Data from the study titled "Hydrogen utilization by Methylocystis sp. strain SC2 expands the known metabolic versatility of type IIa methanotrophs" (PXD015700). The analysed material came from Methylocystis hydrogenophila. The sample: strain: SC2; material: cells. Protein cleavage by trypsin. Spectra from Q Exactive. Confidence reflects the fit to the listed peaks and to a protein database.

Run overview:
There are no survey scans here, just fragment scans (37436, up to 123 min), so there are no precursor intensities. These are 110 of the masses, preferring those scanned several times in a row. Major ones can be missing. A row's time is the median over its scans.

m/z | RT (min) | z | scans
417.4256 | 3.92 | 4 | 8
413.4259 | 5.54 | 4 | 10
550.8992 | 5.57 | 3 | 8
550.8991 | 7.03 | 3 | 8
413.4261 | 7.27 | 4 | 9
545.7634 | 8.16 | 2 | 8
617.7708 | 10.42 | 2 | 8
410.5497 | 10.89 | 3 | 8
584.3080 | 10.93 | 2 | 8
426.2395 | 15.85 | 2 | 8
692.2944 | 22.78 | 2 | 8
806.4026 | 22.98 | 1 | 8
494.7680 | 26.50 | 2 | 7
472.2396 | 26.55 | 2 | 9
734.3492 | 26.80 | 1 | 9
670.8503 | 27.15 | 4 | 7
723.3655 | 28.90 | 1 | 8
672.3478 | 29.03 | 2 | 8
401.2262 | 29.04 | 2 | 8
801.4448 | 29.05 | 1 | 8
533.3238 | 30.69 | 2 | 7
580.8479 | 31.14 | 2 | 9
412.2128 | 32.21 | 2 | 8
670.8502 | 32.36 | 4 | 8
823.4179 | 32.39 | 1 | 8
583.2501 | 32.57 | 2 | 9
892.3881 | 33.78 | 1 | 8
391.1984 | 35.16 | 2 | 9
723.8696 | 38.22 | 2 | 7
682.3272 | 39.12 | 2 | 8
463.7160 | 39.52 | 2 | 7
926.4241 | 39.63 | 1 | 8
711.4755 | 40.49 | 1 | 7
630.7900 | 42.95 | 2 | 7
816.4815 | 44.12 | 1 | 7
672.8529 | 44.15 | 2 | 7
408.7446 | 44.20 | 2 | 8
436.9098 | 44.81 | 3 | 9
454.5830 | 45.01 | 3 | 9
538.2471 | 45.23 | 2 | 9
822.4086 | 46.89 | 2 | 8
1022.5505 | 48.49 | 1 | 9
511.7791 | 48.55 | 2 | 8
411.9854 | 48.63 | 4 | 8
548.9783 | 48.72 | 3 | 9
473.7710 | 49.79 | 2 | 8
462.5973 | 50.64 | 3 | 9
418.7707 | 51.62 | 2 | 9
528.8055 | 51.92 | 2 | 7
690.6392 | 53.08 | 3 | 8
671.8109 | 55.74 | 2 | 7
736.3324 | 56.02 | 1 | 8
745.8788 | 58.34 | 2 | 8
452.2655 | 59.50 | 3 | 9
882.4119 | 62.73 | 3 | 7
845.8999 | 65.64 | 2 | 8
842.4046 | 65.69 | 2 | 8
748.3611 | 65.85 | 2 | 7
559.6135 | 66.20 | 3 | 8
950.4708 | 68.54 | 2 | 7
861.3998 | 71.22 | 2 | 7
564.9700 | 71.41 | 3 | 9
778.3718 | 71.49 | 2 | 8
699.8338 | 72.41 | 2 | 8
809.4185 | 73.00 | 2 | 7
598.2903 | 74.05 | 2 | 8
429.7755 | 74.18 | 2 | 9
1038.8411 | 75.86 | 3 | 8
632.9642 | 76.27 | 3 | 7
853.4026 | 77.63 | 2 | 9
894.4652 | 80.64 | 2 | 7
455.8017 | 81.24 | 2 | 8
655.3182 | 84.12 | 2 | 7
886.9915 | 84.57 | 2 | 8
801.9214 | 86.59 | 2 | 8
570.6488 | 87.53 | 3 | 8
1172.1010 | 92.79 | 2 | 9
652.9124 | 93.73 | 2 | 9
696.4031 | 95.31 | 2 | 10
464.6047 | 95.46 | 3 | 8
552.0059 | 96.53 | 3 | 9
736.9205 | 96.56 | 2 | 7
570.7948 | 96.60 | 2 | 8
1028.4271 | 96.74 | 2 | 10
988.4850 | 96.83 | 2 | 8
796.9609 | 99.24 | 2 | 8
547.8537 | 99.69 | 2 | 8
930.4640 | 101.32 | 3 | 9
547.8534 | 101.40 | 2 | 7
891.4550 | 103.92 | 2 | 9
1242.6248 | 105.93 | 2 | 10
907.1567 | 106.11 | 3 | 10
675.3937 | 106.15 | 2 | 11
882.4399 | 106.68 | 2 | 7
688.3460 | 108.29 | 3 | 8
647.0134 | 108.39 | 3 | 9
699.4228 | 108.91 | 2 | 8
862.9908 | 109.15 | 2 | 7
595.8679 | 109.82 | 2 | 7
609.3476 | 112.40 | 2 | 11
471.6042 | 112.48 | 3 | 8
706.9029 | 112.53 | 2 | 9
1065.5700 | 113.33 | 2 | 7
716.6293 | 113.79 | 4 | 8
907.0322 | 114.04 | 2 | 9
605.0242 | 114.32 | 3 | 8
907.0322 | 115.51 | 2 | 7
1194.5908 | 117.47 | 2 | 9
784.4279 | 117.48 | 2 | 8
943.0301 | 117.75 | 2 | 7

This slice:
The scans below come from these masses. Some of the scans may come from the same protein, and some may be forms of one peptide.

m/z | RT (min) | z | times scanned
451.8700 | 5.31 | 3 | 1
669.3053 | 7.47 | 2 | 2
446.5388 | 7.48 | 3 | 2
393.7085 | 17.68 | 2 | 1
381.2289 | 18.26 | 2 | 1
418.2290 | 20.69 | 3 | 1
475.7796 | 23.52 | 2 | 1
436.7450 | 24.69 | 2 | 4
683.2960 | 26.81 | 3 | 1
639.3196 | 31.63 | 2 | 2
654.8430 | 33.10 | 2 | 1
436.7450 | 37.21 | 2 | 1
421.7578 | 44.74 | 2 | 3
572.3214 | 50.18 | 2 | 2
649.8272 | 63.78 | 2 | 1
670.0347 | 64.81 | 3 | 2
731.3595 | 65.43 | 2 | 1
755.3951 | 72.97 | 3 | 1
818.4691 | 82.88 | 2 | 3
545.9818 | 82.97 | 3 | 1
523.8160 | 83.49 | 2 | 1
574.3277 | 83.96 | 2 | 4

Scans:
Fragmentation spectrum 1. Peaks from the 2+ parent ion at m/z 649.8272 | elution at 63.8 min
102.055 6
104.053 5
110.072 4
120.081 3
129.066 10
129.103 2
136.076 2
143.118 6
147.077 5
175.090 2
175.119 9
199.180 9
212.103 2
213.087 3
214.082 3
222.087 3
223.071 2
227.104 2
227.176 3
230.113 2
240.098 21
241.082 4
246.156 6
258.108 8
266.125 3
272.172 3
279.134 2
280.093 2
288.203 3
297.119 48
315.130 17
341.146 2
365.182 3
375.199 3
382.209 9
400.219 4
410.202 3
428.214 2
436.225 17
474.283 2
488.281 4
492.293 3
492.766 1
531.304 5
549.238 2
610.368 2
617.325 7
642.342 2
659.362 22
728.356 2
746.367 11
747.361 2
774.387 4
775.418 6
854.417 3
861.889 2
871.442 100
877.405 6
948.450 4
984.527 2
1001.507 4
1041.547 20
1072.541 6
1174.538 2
Candidates, best first:
1. EQGLPDQGWIR, very strong
Protein: NADPH-dependent oxidoreductase (EHO51_12155, A0A3G8M8L8, Methylocystis rosea)
Assignments: y1 = 175.119, y2 = 288.203, y3 = 474.283, y4 = 531.304, y5 = 659.362, y6 = 774.387, y7 = 871.442, y7++ = 436.225, y8 = 984.527, y8++ = 492.766, y9 = 1041.547, b2 = 258.108, b3 = 315.130, b4 = 428.214, y5-NH3 = 642.342, y7-NH3 = 854.417, b2-H2O = 240.098, b2-NH3 = 241.082, b3-H2O = 297.119, b4-H2O = 410.202, a1 = 102.055, a2 = 230.113, a4 = 400.219, internal-PD = 213.087, internal-PDQ = 341.146

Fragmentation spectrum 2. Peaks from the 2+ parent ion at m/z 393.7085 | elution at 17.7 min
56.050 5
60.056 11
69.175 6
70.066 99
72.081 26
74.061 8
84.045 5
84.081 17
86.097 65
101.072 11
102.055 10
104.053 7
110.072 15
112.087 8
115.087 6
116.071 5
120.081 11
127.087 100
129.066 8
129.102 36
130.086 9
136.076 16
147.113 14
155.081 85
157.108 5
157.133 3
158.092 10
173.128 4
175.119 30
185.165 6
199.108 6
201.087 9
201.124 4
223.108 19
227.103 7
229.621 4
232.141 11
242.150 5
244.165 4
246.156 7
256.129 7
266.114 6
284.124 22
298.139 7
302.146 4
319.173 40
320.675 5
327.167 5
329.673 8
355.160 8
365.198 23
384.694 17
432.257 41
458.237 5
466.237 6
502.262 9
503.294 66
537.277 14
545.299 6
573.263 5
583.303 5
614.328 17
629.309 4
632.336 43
Candidates, best first:
1. GPEALSGR, very strong
Protein: NADPH-dependent oxidoreductase (EHO51_12155, A0A3G8M8L8, Methylocystis rosea)
Assignments: y1 = 175.119, y2 = 232.141, y3 = 319.173, y4 = 432.257, y5 = 503.294, y6 = 632.336, y7++ = 365.198, b2 = 155.081, b3 = 284.124, b4 = 355.160, y1-H2O = 157.108, y1-NH3 = 158.092, y3-NH3 = 302.146, y6-H2O = 614.328, b3-H2O = 266.114, a2 = 127.087, a3 = 256.129, a4 = 327.167, internal-LS-CO = 173.128, internal-PE-CO = 199.108, internal-EA = 201.087, internal-LS = 201.124, internal-PE = 227.103, internal-PEA = 298.139, immonium P = 70.066, immonium E-H2O = 84.045, immonium L/I = 86.097, immonium E = 102.055, immonium R-NH3 = 112.087

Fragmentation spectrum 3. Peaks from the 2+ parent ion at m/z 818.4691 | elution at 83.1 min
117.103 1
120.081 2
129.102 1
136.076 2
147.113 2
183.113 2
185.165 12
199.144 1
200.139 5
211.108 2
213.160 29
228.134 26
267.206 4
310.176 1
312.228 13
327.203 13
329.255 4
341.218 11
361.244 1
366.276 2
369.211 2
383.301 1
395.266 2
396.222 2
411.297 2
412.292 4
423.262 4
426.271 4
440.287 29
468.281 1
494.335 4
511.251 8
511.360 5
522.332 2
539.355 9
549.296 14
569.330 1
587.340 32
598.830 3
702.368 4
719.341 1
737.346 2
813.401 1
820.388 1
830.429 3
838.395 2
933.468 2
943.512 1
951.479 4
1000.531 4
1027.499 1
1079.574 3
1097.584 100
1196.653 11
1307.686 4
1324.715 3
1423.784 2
Candidates, best first:
1. VLVQVPGLQDPETLK, very strong
Protein: Protein translocase subunit SecD (secD, A0ABX6EH91, Methylocystis rosea)
Assignments: y1 = 147.113, y3 = 361.244, y5 = 587.340, y6 = 702.368, y7 = 830.429, y8 = 943.512, y9 = 1000.531, y10 = 1097.584, y10++ = 549.296, y11 = 1196.653, y11++ = 598.830, y12 = 1324.715, y13 = 1423.784, b2 = 213.160, b3 = 312.228, b4 = 440.287, b5 = 539.355, y1-H2O = 129.102, y5-H2O = 569.330, y7-NH3 = 813.401, y10-H2O = 1079.574, y12-NH3 = 1307.686, b4-NH3 = 423.262, b5-NH3 = 522.332, a2 = 185.165, a4 = 412.292, a5 = 511.360, internal-VQ-CO = 200.139, internal-VQ = 228.134, internal-VQV = 327.203, internal-LVQ = 341.218, internal-PGLQ = 396.222, internal-PGLQD = 511.251

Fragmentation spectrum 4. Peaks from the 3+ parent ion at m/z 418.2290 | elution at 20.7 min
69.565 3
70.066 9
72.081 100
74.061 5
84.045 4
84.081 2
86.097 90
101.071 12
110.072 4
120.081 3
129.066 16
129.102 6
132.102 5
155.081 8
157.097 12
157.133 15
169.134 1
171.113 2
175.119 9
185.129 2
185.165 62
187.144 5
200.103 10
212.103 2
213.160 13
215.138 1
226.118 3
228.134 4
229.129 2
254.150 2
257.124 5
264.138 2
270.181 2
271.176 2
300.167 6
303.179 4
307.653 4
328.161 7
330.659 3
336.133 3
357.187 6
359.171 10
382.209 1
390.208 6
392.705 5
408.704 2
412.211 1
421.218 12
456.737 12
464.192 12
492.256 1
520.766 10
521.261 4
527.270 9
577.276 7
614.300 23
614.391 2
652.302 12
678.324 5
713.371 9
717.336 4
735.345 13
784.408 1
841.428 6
Candidates, best first:
1. LVGAAGAVSHSQR, very strong
Protein: Plasma-membrane proton-efflux P-type ATPase (EHO51_13630, A0A3G8M7V1, Methylocystis rosea)
Assignments: y1 = 175.119, y2 = 303.179, y3 = 390.208, y4 = 527.270, y4++ = 264.138, y5 = 614.300, y5++ = 307.653, y6 = 713.371, y6++ = 357.187, y7 = 784.408, y7++ = 392.705, y8 = 841.428, y8++ = 421.218, y9++ = 456.737, y10++ = 492.256, y11++ = 520.766, b2 = 213.160, b3 = 270.181, y8-H2O++ = 412.211, a2 = 185.165, internal-GA = 129.066, internal-VG-CO = 129.102, internal-VG = 157.097, internal-AV = 171.113, internal-GAA = 200.103, internal-VGA = 228.134, internal-GAAG = 257.124, immonium V = 72.081, immonium Q-NH3 = 84.045, immonium L/I = 86.097, immonium Q = 101.071, immonium H = 110.072

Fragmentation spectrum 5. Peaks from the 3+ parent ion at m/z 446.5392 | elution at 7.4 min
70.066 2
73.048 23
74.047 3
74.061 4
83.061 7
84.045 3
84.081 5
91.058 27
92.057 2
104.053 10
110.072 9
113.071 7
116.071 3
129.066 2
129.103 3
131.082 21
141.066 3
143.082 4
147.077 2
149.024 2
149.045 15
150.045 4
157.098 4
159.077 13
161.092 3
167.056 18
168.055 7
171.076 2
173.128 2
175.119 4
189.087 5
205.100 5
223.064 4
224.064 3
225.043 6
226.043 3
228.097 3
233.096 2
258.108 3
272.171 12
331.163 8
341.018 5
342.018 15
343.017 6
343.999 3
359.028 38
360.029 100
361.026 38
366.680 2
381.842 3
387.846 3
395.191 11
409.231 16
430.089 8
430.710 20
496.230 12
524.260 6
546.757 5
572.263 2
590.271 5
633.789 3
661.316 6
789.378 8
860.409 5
Candidates, best first:
1. ASSTMAGAHDHPR, very strong
Protein: Cytochrome c oxidase subunit 1 (ctaD, A0ABX6EF93, Methylocystis rosea)
Assignments: y1 = 175.119, y2 = 272.171, y3 = 409.231, y4 = 524.260, y5 = 661.316, y5++ = 331.163, y6++ = 366.680, y7 = 789.378, y7++ = 395.191, y8 = 860.409, y8++ = 430.710, y9++ = 496.230, y10++ = 546.757, y11++ = 590.271, y12++ = 633.789, b2 = 159.077, b2-H2O = 141.066, b3-H2O = 228.097, a2 = 131.082, immonium P = 70.066, immonium T = 74.061, immonium M = 104.053, immonium H = 110.072

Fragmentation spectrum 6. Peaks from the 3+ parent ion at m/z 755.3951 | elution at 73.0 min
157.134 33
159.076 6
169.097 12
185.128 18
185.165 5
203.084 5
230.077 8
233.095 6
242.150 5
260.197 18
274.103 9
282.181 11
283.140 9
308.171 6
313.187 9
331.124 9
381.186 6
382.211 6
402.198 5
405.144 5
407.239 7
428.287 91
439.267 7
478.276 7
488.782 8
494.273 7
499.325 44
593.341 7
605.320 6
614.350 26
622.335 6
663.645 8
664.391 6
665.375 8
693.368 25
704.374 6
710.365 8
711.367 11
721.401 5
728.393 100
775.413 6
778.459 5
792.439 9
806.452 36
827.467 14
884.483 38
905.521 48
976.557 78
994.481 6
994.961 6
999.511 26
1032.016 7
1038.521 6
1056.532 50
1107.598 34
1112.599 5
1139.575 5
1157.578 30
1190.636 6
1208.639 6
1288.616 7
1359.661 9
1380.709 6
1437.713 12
Candidates, best first:
1. ALQSVGHIVAMTGDGVNDAPALK, very strong
Protein: Plasma-membrane proton-efflux P-type ATPase (EHO51_13630, A0A3G8M7V1, Methylocystis rosea)
Assignments: y2 = 260.197, y4 = 428.287, y5 = 499.325, y6 = 614.350, y7 = 728.393, y8 = 827.467, y9 = 884.483, y10 = 999.511, y11 = 1056.532, y12 = 1157.578, y13 = 1288.616, y14 = 1359.661, b2 = 185.128, b3 = 313.187, b7 = 693.368, b8 = 806.452, b9 = 905.521, b10 = 976.557, b10++ = 488.782, b11 = 1107.598, b12 = 1208.639, b15 = 1437.713, y7-NH3 = 711.367, y11-H2O = 1038.521, y12-H2O = 1139.575, y21-NH3++ = 1032.016, b4-H2O = 382.211, b12-H2O = 1190.636, b21-NH3++ = 994.481, a2 = 157.134, a7 = 665.375, a8 = 778.459, internal-TG = 159.076, internal-AP = 169.097, internal-AM = 203.084, internal-ND = 230.077, internal-MT = 233.095, internal-LQ = 242.150, internal-TGD = 274.103, internal-PAL = 282.181, internal-GHI = 308.171, internal-TGDG = 331.124, internal-SVGH = 381.186, internal-MTGD = 405.144, internal-VGHI = 407.239

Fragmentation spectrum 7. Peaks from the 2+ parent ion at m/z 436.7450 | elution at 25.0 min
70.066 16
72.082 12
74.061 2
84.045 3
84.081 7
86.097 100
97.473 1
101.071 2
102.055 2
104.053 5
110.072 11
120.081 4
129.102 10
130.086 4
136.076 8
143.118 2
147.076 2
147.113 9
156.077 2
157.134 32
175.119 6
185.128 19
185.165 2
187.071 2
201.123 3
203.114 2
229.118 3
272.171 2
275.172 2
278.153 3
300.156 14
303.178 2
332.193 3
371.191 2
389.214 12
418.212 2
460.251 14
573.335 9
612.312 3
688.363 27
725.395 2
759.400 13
Candidates, best first:
1. LADLAGGQK, very strong
Protein: NADPH-dependent oxidoreductase (EHO51_12155, A0A3G8M8L8, Methylocystis rosea)
Assignments: y1 = 147.113, y2 = 275.172, y3 = 332.193, y4 = 389.214, y5 = 460.251, y6 = 573.335, y7 = 688.363, y8 = 759.400, b2 = 185.128, b3 = 300.156, y1-H2O = 129.102, y1-NH3 = 130.086, a2 = 157.134, internal-AD = 187.071, internal-DL-CO = 201.123, internal-DL = 229.118, internal-ADLA = 371.191, immonium Q-NH3 = 84.045, immonium K-NH3 = 84.081, immonium L/I = 86.097, immonium Q = 101.071

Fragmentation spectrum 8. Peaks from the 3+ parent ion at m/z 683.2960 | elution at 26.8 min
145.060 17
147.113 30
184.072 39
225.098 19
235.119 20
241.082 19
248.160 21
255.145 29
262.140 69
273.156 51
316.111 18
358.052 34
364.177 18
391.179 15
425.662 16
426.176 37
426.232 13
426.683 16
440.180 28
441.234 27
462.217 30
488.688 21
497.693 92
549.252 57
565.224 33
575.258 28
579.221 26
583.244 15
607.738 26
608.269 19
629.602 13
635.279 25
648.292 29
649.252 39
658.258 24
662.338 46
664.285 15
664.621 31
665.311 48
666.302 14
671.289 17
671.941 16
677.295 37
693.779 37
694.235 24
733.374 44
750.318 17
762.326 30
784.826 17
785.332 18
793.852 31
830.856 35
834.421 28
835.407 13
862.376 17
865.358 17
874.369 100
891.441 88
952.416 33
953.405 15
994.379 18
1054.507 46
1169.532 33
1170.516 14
Candidates, best first: no confident match

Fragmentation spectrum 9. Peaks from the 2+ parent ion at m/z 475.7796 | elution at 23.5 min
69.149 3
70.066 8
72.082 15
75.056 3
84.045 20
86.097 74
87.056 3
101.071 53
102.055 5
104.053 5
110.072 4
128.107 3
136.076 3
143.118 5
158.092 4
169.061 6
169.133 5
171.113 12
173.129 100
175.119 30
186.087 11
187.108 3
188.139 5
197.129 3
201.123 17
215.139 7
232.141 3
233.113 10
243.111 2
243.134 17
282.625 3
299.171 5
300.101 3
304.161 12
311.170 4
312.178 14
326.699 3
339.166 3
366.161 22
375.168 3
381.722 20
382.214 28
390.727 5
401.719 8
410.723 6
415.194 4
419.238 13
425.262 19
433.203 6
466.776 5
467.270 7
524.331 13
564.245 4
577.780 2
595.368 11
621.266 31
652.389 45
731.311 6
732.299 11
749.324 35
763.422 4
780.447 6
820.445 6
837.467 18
Candidates, best first:
1. LGQGAVLHR, very strong
Protein: a variant or close relative of NADPH-dependent oxidoreductase (EHO51_12155, A0A3G8M8L8, Methylocystis rosea)
Assignments: y1 = 175.119, y2 = 312.178, y3 = 425.262, y4 = 524.331, y5 = 595.368, y6 = 652.389, y6++ = 326.699, y7 = 780.447, y7++ = 390.727, y8 = 837.467, y8++ = 419.238, b2 = 171.113, b3 = 299.171, y1-NH3 = 158.092, y7-NH3 = 763.422, y7-NH3++ = 382.214, y8-NH3 = 820.445, y8-NH3++ = 410.723, b4-NH3 = 339.166, a2 = 143.118, prec-H2O++ = 466.776, prec-NH3++ = 467.270, internal-GQ = 186.087, internal-GQG = 243.111, immonium V = 72.082, immonium Q-NH3 = 84.045, immonium L/I = 86.097, immonium Q = 101.071, immonium H = 110.072

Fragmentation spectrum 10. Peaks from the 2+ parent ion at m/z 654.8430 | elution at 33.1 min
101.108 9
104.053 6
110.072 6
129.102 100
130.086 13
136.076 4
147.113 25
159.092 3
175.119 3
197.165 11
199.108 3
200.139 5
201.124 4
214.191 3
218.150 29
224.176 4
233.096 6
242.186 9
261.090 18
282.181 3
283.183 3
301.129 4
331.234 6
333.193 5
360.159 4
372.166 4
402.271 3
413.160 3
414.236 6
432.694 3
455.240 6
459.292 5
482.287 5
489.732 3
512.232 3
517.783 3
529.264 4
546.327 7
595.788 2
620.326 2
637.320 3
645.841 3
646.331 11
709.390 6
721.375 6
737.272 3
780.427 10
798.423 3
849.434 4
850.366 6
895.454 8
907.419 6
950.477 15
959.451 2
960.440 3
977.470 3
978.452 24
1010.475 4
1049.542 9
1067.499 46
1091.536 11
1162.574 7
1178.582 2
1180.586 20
Candidates, best first:
1. KIGDS[+27.9949]AFSGSIAK, strong
Protein: a variant or close relative of Plasma-membrane proton-efflux P-type ATPase (EHO51_13630, A0A3G8M7V1, Methylocystis rosea)
Assignments: y1 = 147.113, y2 = 218.150, y3 = 331.234, y7 = 709.390, y8 = 780.427, y9 = 895.454, y10 = 1010.475, y11 = 1067.499, y12 = 1180.586, b2 = 242.186, b4 = 414.236, b5 = 529.264, b10 = 978.452, b10++ = 489.732, b11 = 1091.536, b12 = 1162.574, y1-H2O = 129.102, y1-NH3 = 130.086, y2-H2O = 200.139, y2-NH3 = 201.124, b2-H2O = 224.176, b3-NH3 = 282.181, b5-NH3 = 512.232, b10-H2O = 960.440, a1 = 101.108, a2 = 214.191, prec-H2O++ = 645.841, prec-NH3++ = 646.331

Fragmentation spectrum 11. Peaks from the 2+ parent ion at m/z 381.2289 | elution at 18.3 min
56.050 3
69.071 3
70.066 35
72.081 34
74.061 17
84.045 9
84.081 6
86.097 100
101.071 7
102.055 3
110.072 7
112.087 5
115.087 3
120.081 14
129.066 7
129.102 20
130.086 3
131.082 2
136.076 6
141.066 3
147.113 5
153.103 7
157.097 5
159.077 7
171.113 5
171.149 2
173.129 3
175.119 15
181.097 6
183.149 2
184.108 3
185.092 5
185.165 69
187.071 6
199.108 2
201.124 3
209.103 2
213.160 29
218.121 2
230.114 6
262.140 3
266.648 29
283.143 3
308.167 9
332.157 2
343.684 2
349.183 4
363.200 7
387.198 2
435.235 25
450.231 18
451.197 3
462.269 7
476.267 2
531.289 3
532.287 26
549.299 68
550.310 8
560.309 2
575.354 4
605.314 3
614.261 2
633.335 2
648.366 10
Candidates, best first:
1. IVVTSSR, very strong
Protein: DUF3617 family protein (EHO51_19505, A0A3G8MAT4, Methylocystis rosea)
Assignments: y1 = 175.119, y3 = 349.183, y4 = 450.231, y5 = 549.299, y6 = 648.366, b2 = 213.160, y3-NH3 = 332.157, y5-H2O = 531.289, a2 = 185.165, internal-VT-CO = 173.129, internal-VT = 201.124, immonium V = 72.081, immonium T = 74.061, immonium L/I = 86.097, immonium R-NH3 = 112.087

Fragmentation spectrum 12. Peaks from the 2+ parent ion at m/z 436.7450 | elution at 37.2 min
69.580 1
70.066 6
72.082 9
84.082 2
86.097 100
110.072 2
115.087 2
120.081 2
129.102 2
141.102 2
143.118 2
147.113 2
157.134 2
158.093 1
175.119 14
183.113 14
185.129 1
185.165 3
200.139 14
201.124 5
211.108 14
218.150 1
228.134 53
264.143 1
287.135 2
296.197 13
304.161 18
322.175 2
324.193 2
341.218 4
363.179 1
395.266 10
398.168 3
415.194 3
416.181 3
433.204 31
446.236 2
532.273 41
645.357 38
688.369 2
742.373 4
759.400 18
Candidates, best first:
1. LNIVEER, very strong
Protein: Protein translocase subunit SecD (secD, A0ABX6EH91, Methylocystis rosea)
Assignments: y1 = 175.119, y2 = 304.161, y3 = 433.204, y4 = 532.273, y5 = 645.357, y6 = 759.400, b2 = 228.134, b3 = 341.218, y1-NH3 = 158.093, y2-NH3 = 287.135, y3-H2O = 415.194, y3-NH3 = 416.181, y6-NH3 = 742.373, b2-NH3 = 211.108, b3-NH3 = 324.193, a2 = 200.139, immonium V = 72.082, immonium L/I = 86.097

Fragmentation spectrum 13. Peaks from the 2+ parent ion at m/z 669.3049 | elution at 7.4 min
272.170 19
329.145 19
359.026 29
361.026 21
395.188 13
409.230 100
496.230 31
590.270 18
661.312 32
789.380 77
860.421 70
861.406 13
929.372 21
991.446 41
Same neutral mass as scan 5, at another charge and at about the same time. The peaks in common include that scan's y2, y3, y5, y7, y7++, y8, y9++ and y11++.
Candidates, best first:
1. ASSTMAGAHDHPR, very strong
Protein: Cytochrome c oxidase subunit 1 (ctaD, A0ABX6EF93, Methylocystis rosea)
Assignments: y2 = 272.170, y3 = 409.230, y5 = 661.312, y7 = 789.380, y7++ = 395.188, y8 = 860.421, y9 = 991.446, y9++ = 496.230, y11++ = 590.270, b10 = 929.372, b4-H2O = 329.145

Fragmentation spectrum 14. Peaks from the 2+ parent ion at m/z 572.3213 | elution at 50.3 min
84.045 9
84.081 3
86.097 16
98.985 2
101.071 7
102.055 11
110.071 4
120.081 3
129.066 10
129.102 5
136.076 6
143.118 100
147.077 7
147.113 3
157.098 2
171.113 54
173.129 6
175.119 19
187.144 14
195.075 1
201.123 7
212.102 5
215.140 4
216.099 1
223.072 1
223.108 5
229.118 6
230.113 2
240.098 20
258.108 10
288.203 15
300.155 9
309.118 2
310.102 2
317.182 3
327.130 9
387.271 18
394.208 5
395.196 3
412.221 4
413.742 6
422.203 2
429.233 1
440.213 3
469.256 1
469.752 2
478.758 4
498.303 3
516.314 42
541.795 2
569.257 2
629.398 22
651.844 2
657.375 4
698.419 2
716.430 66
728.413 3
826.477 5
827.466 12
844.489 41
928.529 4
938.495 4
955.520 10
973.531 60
Candidates, best first:
1. AVEQSIEVIR, very strong
Protein: Protein translocase subunit SecD (secD, A0ABX6EH91, Methylocystis rosea)
Assignments: y1 = 175.119, y2 = 288.203, y3 = 387.271, y4 = 516.314, y5 = 629.398, y6 = 716.430, y7 = 844.489, y8 = 973.531, b2 = 171.113, b3 = 300.155, y4-H2O = 498.303, y6-H2O = 698.419, y7-H2O = 826.477, y7-NH3 = 827.466, y7-H2O++ = 413.742, y8-H2O = 955.520, y8-NH3++ = 478.758, a2 = 143.118, internal-SI-CO = 173.129, internal-SI = 201.123, internal-QS = 216.099, internal-VE = 229.118, internal-EQ-CO = 230.113, internal-EQ-H2O = 240.098, internal-EQ = 258.108, internal-SIEV = 429.233, immonium E-H2O = 84.045, immonium L/I = 86.097, immonium Q = 101.071, immonium E = 102.055

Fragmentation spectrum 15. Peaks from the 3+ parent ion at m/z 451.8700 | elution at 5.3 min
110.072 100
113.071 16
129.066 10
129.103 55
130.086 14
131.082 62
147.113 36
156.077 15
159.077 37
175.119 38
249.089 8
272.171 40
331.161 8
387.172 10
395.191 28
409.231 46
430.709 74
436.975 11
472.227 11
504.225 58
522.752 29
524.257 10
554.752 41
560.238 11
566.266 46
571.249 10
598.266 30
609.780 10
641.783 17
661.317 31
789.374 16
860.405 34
Against scan 5, the neutral mass is about 15.99 Da heavier. Shared peaks include scan 5's y3, y4, y5, y5++, y7, y7++, y8 and y8++. Shifted by that mass, divided by the ion's charge: that scan's y9++ to 504.225, y10++ to 554.752, y11++ to 598.266, y12++ to 641.783.
Candidates, best first:
1. ASSTM[+15.9949]AGAHDHPR, very strong
Protein: Cytochrome c oxidase subunit 1 (ctaD, A0ABX6EF93, Methylocystis rosea)
Assignments: y1 = 175.119, y2 = 272.171, y3 = 409.231, y4 = 524.257, y5 = 661.317, y5++ = 331.161, y7 = 789.374, y7++ = 395.191, y8 = 860.405, y8++ = 430.709, y9++ = 504.225, y10++ = 554.752, y11++ = 598.266, y12++ = 641.783, b2 = 159.077, y9-CH4SO++ = 472.227, y10-CH4SO++ = 522.752, y11-CH4SO++ = 566.266, y12-CH4SO++ = 609.780, a2 = 131.082, internal-AG = 129.066, internal-TM[+15.9949] = 249.089, immonium H = 110.072

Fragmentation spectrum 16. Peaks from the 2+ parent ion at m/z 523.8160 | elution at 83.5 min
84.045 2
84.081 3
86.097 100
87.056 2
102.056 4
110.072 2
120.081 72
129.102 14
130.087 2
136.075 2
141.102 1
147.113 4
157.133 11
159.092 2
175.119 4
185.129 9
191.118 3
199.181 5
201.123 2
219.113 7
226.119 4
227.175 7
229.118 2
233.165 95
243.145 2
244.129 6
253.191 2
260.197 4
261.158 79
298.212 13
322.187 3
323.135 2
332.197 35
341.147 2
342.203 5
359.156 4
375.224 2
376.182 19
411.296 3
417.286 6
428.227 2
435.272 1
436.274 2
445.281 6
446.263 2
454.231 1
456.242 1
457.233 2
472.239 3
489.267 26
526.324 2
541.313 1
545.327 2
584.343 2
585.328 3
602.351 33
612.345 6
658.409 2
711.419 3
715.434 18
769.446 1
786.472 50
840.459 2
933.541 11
Candidates, best first:
1. LFAIILDNK, very strong
Protein: Protein translocase subunit SecD (secD, A0ABX6EH91, Methylocystis rosea)
Assignments: y1 = 147.113, y3 = 376.182, y4 = 489.267, y5 = 602.351, y6 = 715.434, y8 = 933.541, b2 = 261.158, b3 = 332.197, b4 = 445.281, b7 = 786.472, y1-H2O = 129.102, y1-NH3 = 130.087, y2-H2O = 243.145, y2-NH3 = 244.129, y3-NH3 = 359.156, y4-NH3 = 472.239, y5-H2O = 584.343, y5-NH3 = 585.328, y7-NH3 = 769.446, a2 = 233.165, a4 = 417.286, internal-AI-CO = 157.133, internal-AI = 185.129, internal-FA-CO = 191.118, internal-II-CO = 199.181, internal-LD-CO = 201.123, internal-FA = 219.113, internal-II = 227.175, internal-LD = 229.118, internal-AII = 298.212, internal-ILD = 342.203, internal-AIIL = 411.296, internal-ILDN = 456.242, immonium K-NH3 = 84.081, immonium L/I = 86.097, immonium N = 87.056, immonium F = 120.081

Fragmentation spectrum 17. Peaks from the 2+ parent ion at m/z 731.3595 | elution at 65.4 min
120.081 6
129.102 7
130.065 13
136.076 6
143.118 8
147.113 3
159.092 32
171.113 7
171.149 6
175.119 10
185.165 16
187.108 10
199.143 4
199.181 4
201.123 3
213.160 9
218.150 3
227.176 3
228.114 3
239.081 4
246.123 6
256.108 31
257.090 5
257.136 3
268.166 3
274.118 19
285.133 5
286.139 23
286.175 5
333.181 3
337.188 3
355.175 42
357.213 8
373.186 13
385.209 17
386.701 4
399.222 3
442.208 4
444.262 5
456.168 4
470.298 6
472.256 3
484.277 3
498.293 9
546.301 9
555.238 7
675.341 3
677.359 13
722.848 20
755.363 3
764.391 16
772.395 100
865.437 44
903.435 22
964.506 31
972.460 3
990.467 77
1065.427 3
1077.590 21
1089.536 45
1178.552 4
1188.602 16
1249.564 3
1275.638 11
Candidates, best first: none found
Some peaks fit a peptide that may have been co-isolated: GLDVLVTSGTVSSAR/2 at m/z 731.40, with b2 = 171.113, y1 = 175.119, b3 = 286.139, b4 = 385.209, b5 = 498.293, y7 = 677.359, y8 = 764.391, y9 = 865.437, y10 = 964.506, y11 = 1077.590

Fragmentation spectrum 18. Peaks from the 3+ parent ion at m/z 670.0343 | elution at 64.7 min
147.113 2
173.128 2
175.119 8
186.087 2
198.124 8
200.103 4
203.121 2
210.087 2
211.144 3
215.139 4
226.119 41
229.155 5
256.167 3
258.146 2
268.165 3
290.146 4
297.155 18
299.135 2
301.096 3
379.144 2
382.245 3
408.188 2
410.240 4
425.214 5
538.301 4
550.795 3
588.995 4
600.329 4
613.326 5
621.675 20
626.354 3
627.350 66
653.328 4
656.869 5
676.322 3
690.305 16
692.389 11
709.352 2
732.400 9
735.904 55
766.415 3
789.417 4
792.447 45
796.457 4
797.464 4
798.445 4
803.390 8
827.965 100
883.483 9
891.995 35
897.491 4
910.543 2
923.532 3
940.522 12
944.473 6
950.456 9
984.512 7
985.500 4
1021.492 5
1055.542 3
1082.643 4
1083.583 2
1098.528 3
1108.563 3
Candidates, best first:
1. GAPQAISALVRPDSQTLQR, very strong
Protein: Plasma-membrane proton-efflux P-type ATPase (EHO51_13630, A0A3G8M7V1, Methylocystis rosea)
Assignments: y1 = 175.119, y6 = 732.400, y8 = 944.473, y9++ = 550.795, y10++ = 600.329, y11++ = 656.869, y12++ = 692.389, y13++ = 735.904, y14++ = 792.447, y15++ = 827.965, y16++ = 891.995, y17++ = 940.522, y17+++ = 627.350, b3 = 226.119, b5 = 425.214, b6 = 538.301, y16-NH3++ = 883.483, b5-NH3 = 408.188, a3 = 198.124, internal-QA = 200.103, internal-TL = 215.139, internal-APQ = 297.155, internal-PQAI = 410.240

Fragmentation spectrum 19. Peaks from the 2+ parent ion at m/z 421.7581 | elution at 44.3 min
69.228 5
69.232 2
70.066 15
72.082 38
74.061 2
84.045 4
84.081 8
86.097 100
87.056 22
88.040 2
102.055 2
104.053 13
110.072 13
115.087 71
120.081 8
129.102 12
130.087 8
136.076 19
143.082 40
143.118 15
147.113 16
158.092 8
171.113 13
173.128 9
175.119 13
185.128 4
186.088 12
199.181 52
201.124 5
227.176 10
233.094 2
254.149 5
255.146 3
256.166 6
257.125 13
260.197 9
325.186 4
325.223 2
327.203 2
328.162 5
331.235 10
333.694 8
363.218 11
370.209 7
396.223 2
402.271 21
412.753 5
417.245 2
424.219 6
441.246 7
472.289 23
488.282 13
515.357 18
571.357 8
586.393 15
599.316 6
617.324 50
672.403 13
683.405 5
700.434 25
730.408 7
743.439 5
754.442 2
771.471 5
Candidates, best first:
1. AANALAALK, very strong
Protein: Plasma-membrane proton-efflux P-type ATPase (EHO51_13630, A0A3G8M7V1, Methylocystis rosea)
Assignments: y1 = 147.113, y2 = 260.197, y3 = 331.235, y4 = 402.271, y5 = 515.357, y6 = 586.393, y7 = 700.434, y8 = 771.471, b2 = 143.082, b3 = 257.125, b4 = 328.162, b5 = 441.246, y1-H2O = 129.102, y1-NH3 = 130.087, y7-NH3 = 683.405, y8-NH3 = 754.442, b5-NH3 = 424.219, a2 = 115.087, prec-H2O++ = 412.753, internal-AN-CO = 158.092, internal-AL = 185.128, internal-AN = 186.088, internal-ALA = 256.166, internal-ALAA = 327.203, internal-ANAL = 370.209, immonium K-NH3 = 84.081, immonium L/I = 86.097, immonium N = 87.056
Another precursor seems to contribute: VATVSLPR/2 at m/z 421.76, with b2 = 171.113, y1 = 175.119, y4 = 472.289, y5 = 571.357, y6 = 672.403, y7 = 743.439

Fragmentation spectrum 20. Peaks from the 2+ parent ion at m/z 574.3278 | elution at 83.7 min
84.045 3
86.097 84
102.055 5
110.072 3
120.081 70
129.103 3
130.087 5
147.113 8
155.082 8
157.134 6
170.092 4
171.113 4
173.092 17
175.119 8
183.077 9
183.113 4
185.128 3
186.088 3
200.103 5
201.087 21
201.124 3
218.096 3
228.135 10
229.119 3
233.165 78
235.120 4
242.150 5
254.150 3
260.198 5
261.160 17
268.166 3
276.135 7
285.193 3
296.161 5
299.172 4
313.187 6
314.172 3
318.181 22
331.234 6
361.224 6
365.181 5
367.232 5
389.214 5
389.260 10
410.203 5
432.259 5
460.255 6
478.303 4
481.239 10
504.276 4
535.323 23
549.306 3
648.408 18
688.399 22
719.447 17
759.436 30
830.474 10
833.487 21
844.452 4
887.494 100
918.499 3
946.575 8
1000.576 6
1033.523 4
Candidates, best first:
1. EALNALGFALK at M+1, very strong
Protein: NADPH-dependent oxidoreductase (EHO51_12155, A0A3G8M8L8, Methylocystis rosea)
Assignments: y1 = 147.113, y2 = 260.198, y3 = 331.234, y4 = 478.303, y5 = 535.323, y5++ = 268.166, y6 = 648.408, y7 = 719.447, y8 = 833.487, y9 = 946.575, b2 = 201.087, b3 = 314.172, y1-H2O = 129.103, y1-NH3 = 130.087, y10-NH3 = 1000.576, b2-H2O = 183.077, b3-H2O = 296.161, b4-H2O = 410.203, b5-H2O = 481.239, a1 = 102.055, a2 = 173.092, internal-AL-CO = 157.134, internal-LG = 171.113, internal-AL = 185.128, internal-NA = 186.088, internal-LN = 228.135, internal-ALG = 242.150, internal-GFA = 276.135, internal-ALN = 299.172, internal-LGF = 318.181, immonium E-H2O = 84.045, immonium L/I = 86.097, immonium F = 120.081

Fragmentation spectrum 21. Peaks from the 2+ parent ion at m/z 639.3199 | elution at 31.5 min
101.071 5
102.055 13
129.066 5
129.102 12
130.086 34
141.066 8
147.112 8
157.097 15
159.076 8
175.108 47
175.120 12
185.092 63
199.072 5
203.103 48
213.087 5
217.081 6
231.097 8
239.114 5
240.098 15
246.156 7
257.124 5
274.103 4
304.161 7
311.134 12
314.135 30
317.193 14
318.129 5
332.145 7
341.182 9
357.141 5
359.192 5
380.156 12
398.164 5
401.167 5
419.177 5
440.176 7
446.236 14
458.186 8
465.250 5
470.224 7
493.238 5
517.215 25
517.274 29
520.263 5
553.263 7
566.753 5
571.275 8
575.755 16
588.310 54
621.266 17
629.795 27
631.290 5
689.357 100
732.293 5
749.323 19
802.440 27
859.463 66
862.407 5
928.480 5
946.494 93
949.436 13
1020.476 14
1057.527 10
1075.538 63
Candidates, best first:
1. TTESGLTAAEAAR, very strong
Protein: Plasma-membrane proton-efflux P-type ATPase (EHO51_13630, A0A3G8M7V1, Methylocystis rosea)
Assignments: y1 = 175.120, y2 = 246.156, y3 = 317.193, y4 = 446.236, y5 = 517.274, y6 = 588.310, y7 = 689.357, y8 = 802.440, y9 = 859.463, y10 = 946.494, y11 = 1075.538, b2 = 203.103, b3 = 332.145, b4 = 419.177, y10-H2O = 928.480, y11-H2O = 1057.527, b2-H2O = 185.092, b3-H2O = 314.135, b4-H2O = 401.167, b5-H2O = 458.186, b6-H2O = 571.275, a2 = 175.108, internal-ES-H2O = 199.072, internal-TE-H2O = 213.087, internal-ES = 217.081, internal-TE = 231.097, internal-ESG = 274.103, internal-TES = 318.129, internal-SGLT = 359.192, immonium E = 102.055
Another precursor seems to contribute: QQASIQGMEER/2 at m/z 638.80, with b2 = 257.124, y2 = 304.161, y5 = 621.266, y6 = 749.323, y7 = 862.407, y8 = 949.436, y9 = 1020.476

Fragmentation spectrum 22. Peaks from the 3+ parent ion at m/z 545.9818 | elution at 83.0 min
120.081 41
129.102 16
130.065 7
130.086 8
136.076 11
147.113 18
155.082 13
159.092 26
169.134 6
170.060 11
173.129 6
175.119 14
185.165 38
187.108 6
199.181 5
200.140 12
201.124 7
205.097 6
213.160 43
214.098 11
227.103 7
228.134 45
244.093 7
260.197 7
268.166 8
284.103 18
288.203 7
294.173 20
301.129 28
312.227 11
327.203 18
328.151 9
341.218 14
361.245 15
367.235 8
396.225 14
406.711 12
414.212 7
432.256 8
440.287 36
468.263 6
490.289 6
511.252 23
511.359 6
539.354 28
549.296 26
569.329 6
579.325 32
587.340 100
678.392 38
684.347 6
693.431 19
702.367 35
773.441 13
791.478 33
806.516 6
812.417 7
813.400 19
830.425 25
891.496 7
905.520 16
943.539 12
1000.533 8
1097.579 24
Same neutral mass as scan 3, at another charge and at about the same time. Recurring here: scan 3's y1, y3, y5, y6, y7, y9, y10 and y10++.
Candidates, best first:
1. VLVQVPGLQDPETLK, very strong
Protein: Protein translocase subunit SecD (secD, A0ABX6EH91, Methylocystis rosea)
Assignments: y1 = 147.113, y2 = 260.197, y3 = 361.245, y4 = 490.289, y5 = 587.340, y5++ = 294.173, y6 = 702.367, y7 = 830.425, y9 = 1000.533, y10 = 1097.579, y10++ = 549.296, b2 = 213.160, b3 = 312.227, b4 = 440.287, b5 = 539.354, b7 = 693.431, b8 = 806.516, y1-H2O = 129.102, y1-NH3 = 130.086, y5-H2O = 569.329, y7-H2O = 812.417, y7-NH3 = 813.400, y7-H2O++ = 406.711, a2 = 185.165, a5 = 511.359, internal-PG = 155.082, internal-VQ-CO = 200.140, internal-PE = 227.103, internal-VQ = 228.134, internal-QD = 244.093, internal-PGL = 268.166, internal-VQV = 327.203, internal-PET = 328.151, internal-LVQ = 341.218, internal-VPGL = 367.235, internal-PGLQ = 396.225, internal-PGLQD = 511.252

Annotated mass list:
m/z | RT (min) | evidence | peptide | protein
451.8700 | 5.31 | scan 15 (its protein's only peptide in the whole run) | ASSTM[+15.9949]AGAHDHPR | ctaD (rests on one peptide)
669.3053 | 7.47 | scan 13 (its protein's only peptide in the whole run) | ASSTMAGAHDHPR | ctaD (rests on one peptide)
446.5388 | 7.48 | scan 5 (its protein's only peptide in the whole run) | ASSTMAGAHDHPR | ctaD (rests on one peptide)
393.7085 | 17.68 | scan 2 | GPEALSGR | NADPH-dependent oxidoreductase (A0A3G8M8L8)
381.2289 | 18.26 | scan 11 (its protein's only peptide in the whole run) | IVVTSSR | DUF3617 family protein (A0A3G8MAT4) (rests on one peptide)
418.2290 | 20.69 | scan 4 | LVGAAGAVSHSQR | Plasma-membrane proton-efflux P-type ATPase (A0A3G8M7V1)
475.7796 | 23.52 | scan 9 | LGQGAVLHR | a variant or close relative of NADPH-dependent oxidoreductase (A0A3G8M8L8)
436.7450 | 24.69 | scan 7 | LADLAGGQK | NADPH-dependent oxidoreductase (A0A3G8M8L8)
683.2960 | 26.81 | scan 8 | unlabelled | -
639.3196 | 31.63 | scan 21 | TTESGLTAAEAAR | Plasma-membrane proton-efflux P-type ATPase (A0A3G8M7V1)
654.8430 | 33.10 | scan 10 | KIGDS[+27.9949]AFSGSIAK | a variant or close relative of Plasma-membrane proton-efflux P-type ATPase (A0A3G8M7V1)
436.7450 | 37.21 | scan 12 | LNIVEER | secD
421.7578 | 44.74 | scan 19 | AANALAALK | Plasma-membrane proton-efflux P-type ATPase (A0A3G8M7V1)
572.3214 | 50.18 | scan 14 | AVEQSIEVIR | secD
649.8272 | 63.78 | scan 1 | EQGLPDQGWIR | NADPH-dependent oxidoreductase (A0A3G8M8L8)
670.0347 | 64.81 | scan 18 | GAPQAISALVRPDSQTLQR | Plasma-membrane proton-efflux P-type ATPase (A0A3G8M7V1)
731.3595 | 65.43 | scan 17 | unlabelled | -
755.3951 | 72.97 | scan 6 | ALQSVGHIVAMTGDGVNDAPALK | Plasma-membrane proton-efflux P-type ATPase (A0A3G8M7V1)
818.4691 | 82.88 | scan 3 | VLVQVPGLQDPETLK | secD
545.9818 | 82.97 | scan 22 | VLVQVPGLQDPETLK | secD
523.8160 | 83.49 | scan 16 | LFAIILDNK | secD
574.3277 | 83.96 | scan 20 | EALNALGFALK at M+1 | NADPH-dependent oxidoreductase (A0A3G8M8L8)

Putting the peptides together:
- Scans 1, 2, 7, 9 and 20: 5 peptides of NADPH-dependent oxidoreductase (EHO51_12155, A0A3G8M8L8, Methylocystis rosea) or of its close relatives.
- Scans 3, 12, 14, 16 and 22: 4 peptides of Protein translocase subunit SecD (secD, A0ABX6EH91, Methylocystis rosea). These scans cover residues 165-174, 195-209, 298-306 and 349-355 of its 530 residues.
- Scans 4, 6, 10, 18, 19 and 21: 6 peptides of Plasma-membrane proton-efflux P-type ATPase (EHO51_13630, A0A3G8M7V1, Methylocystis rosea) or of its close relatives.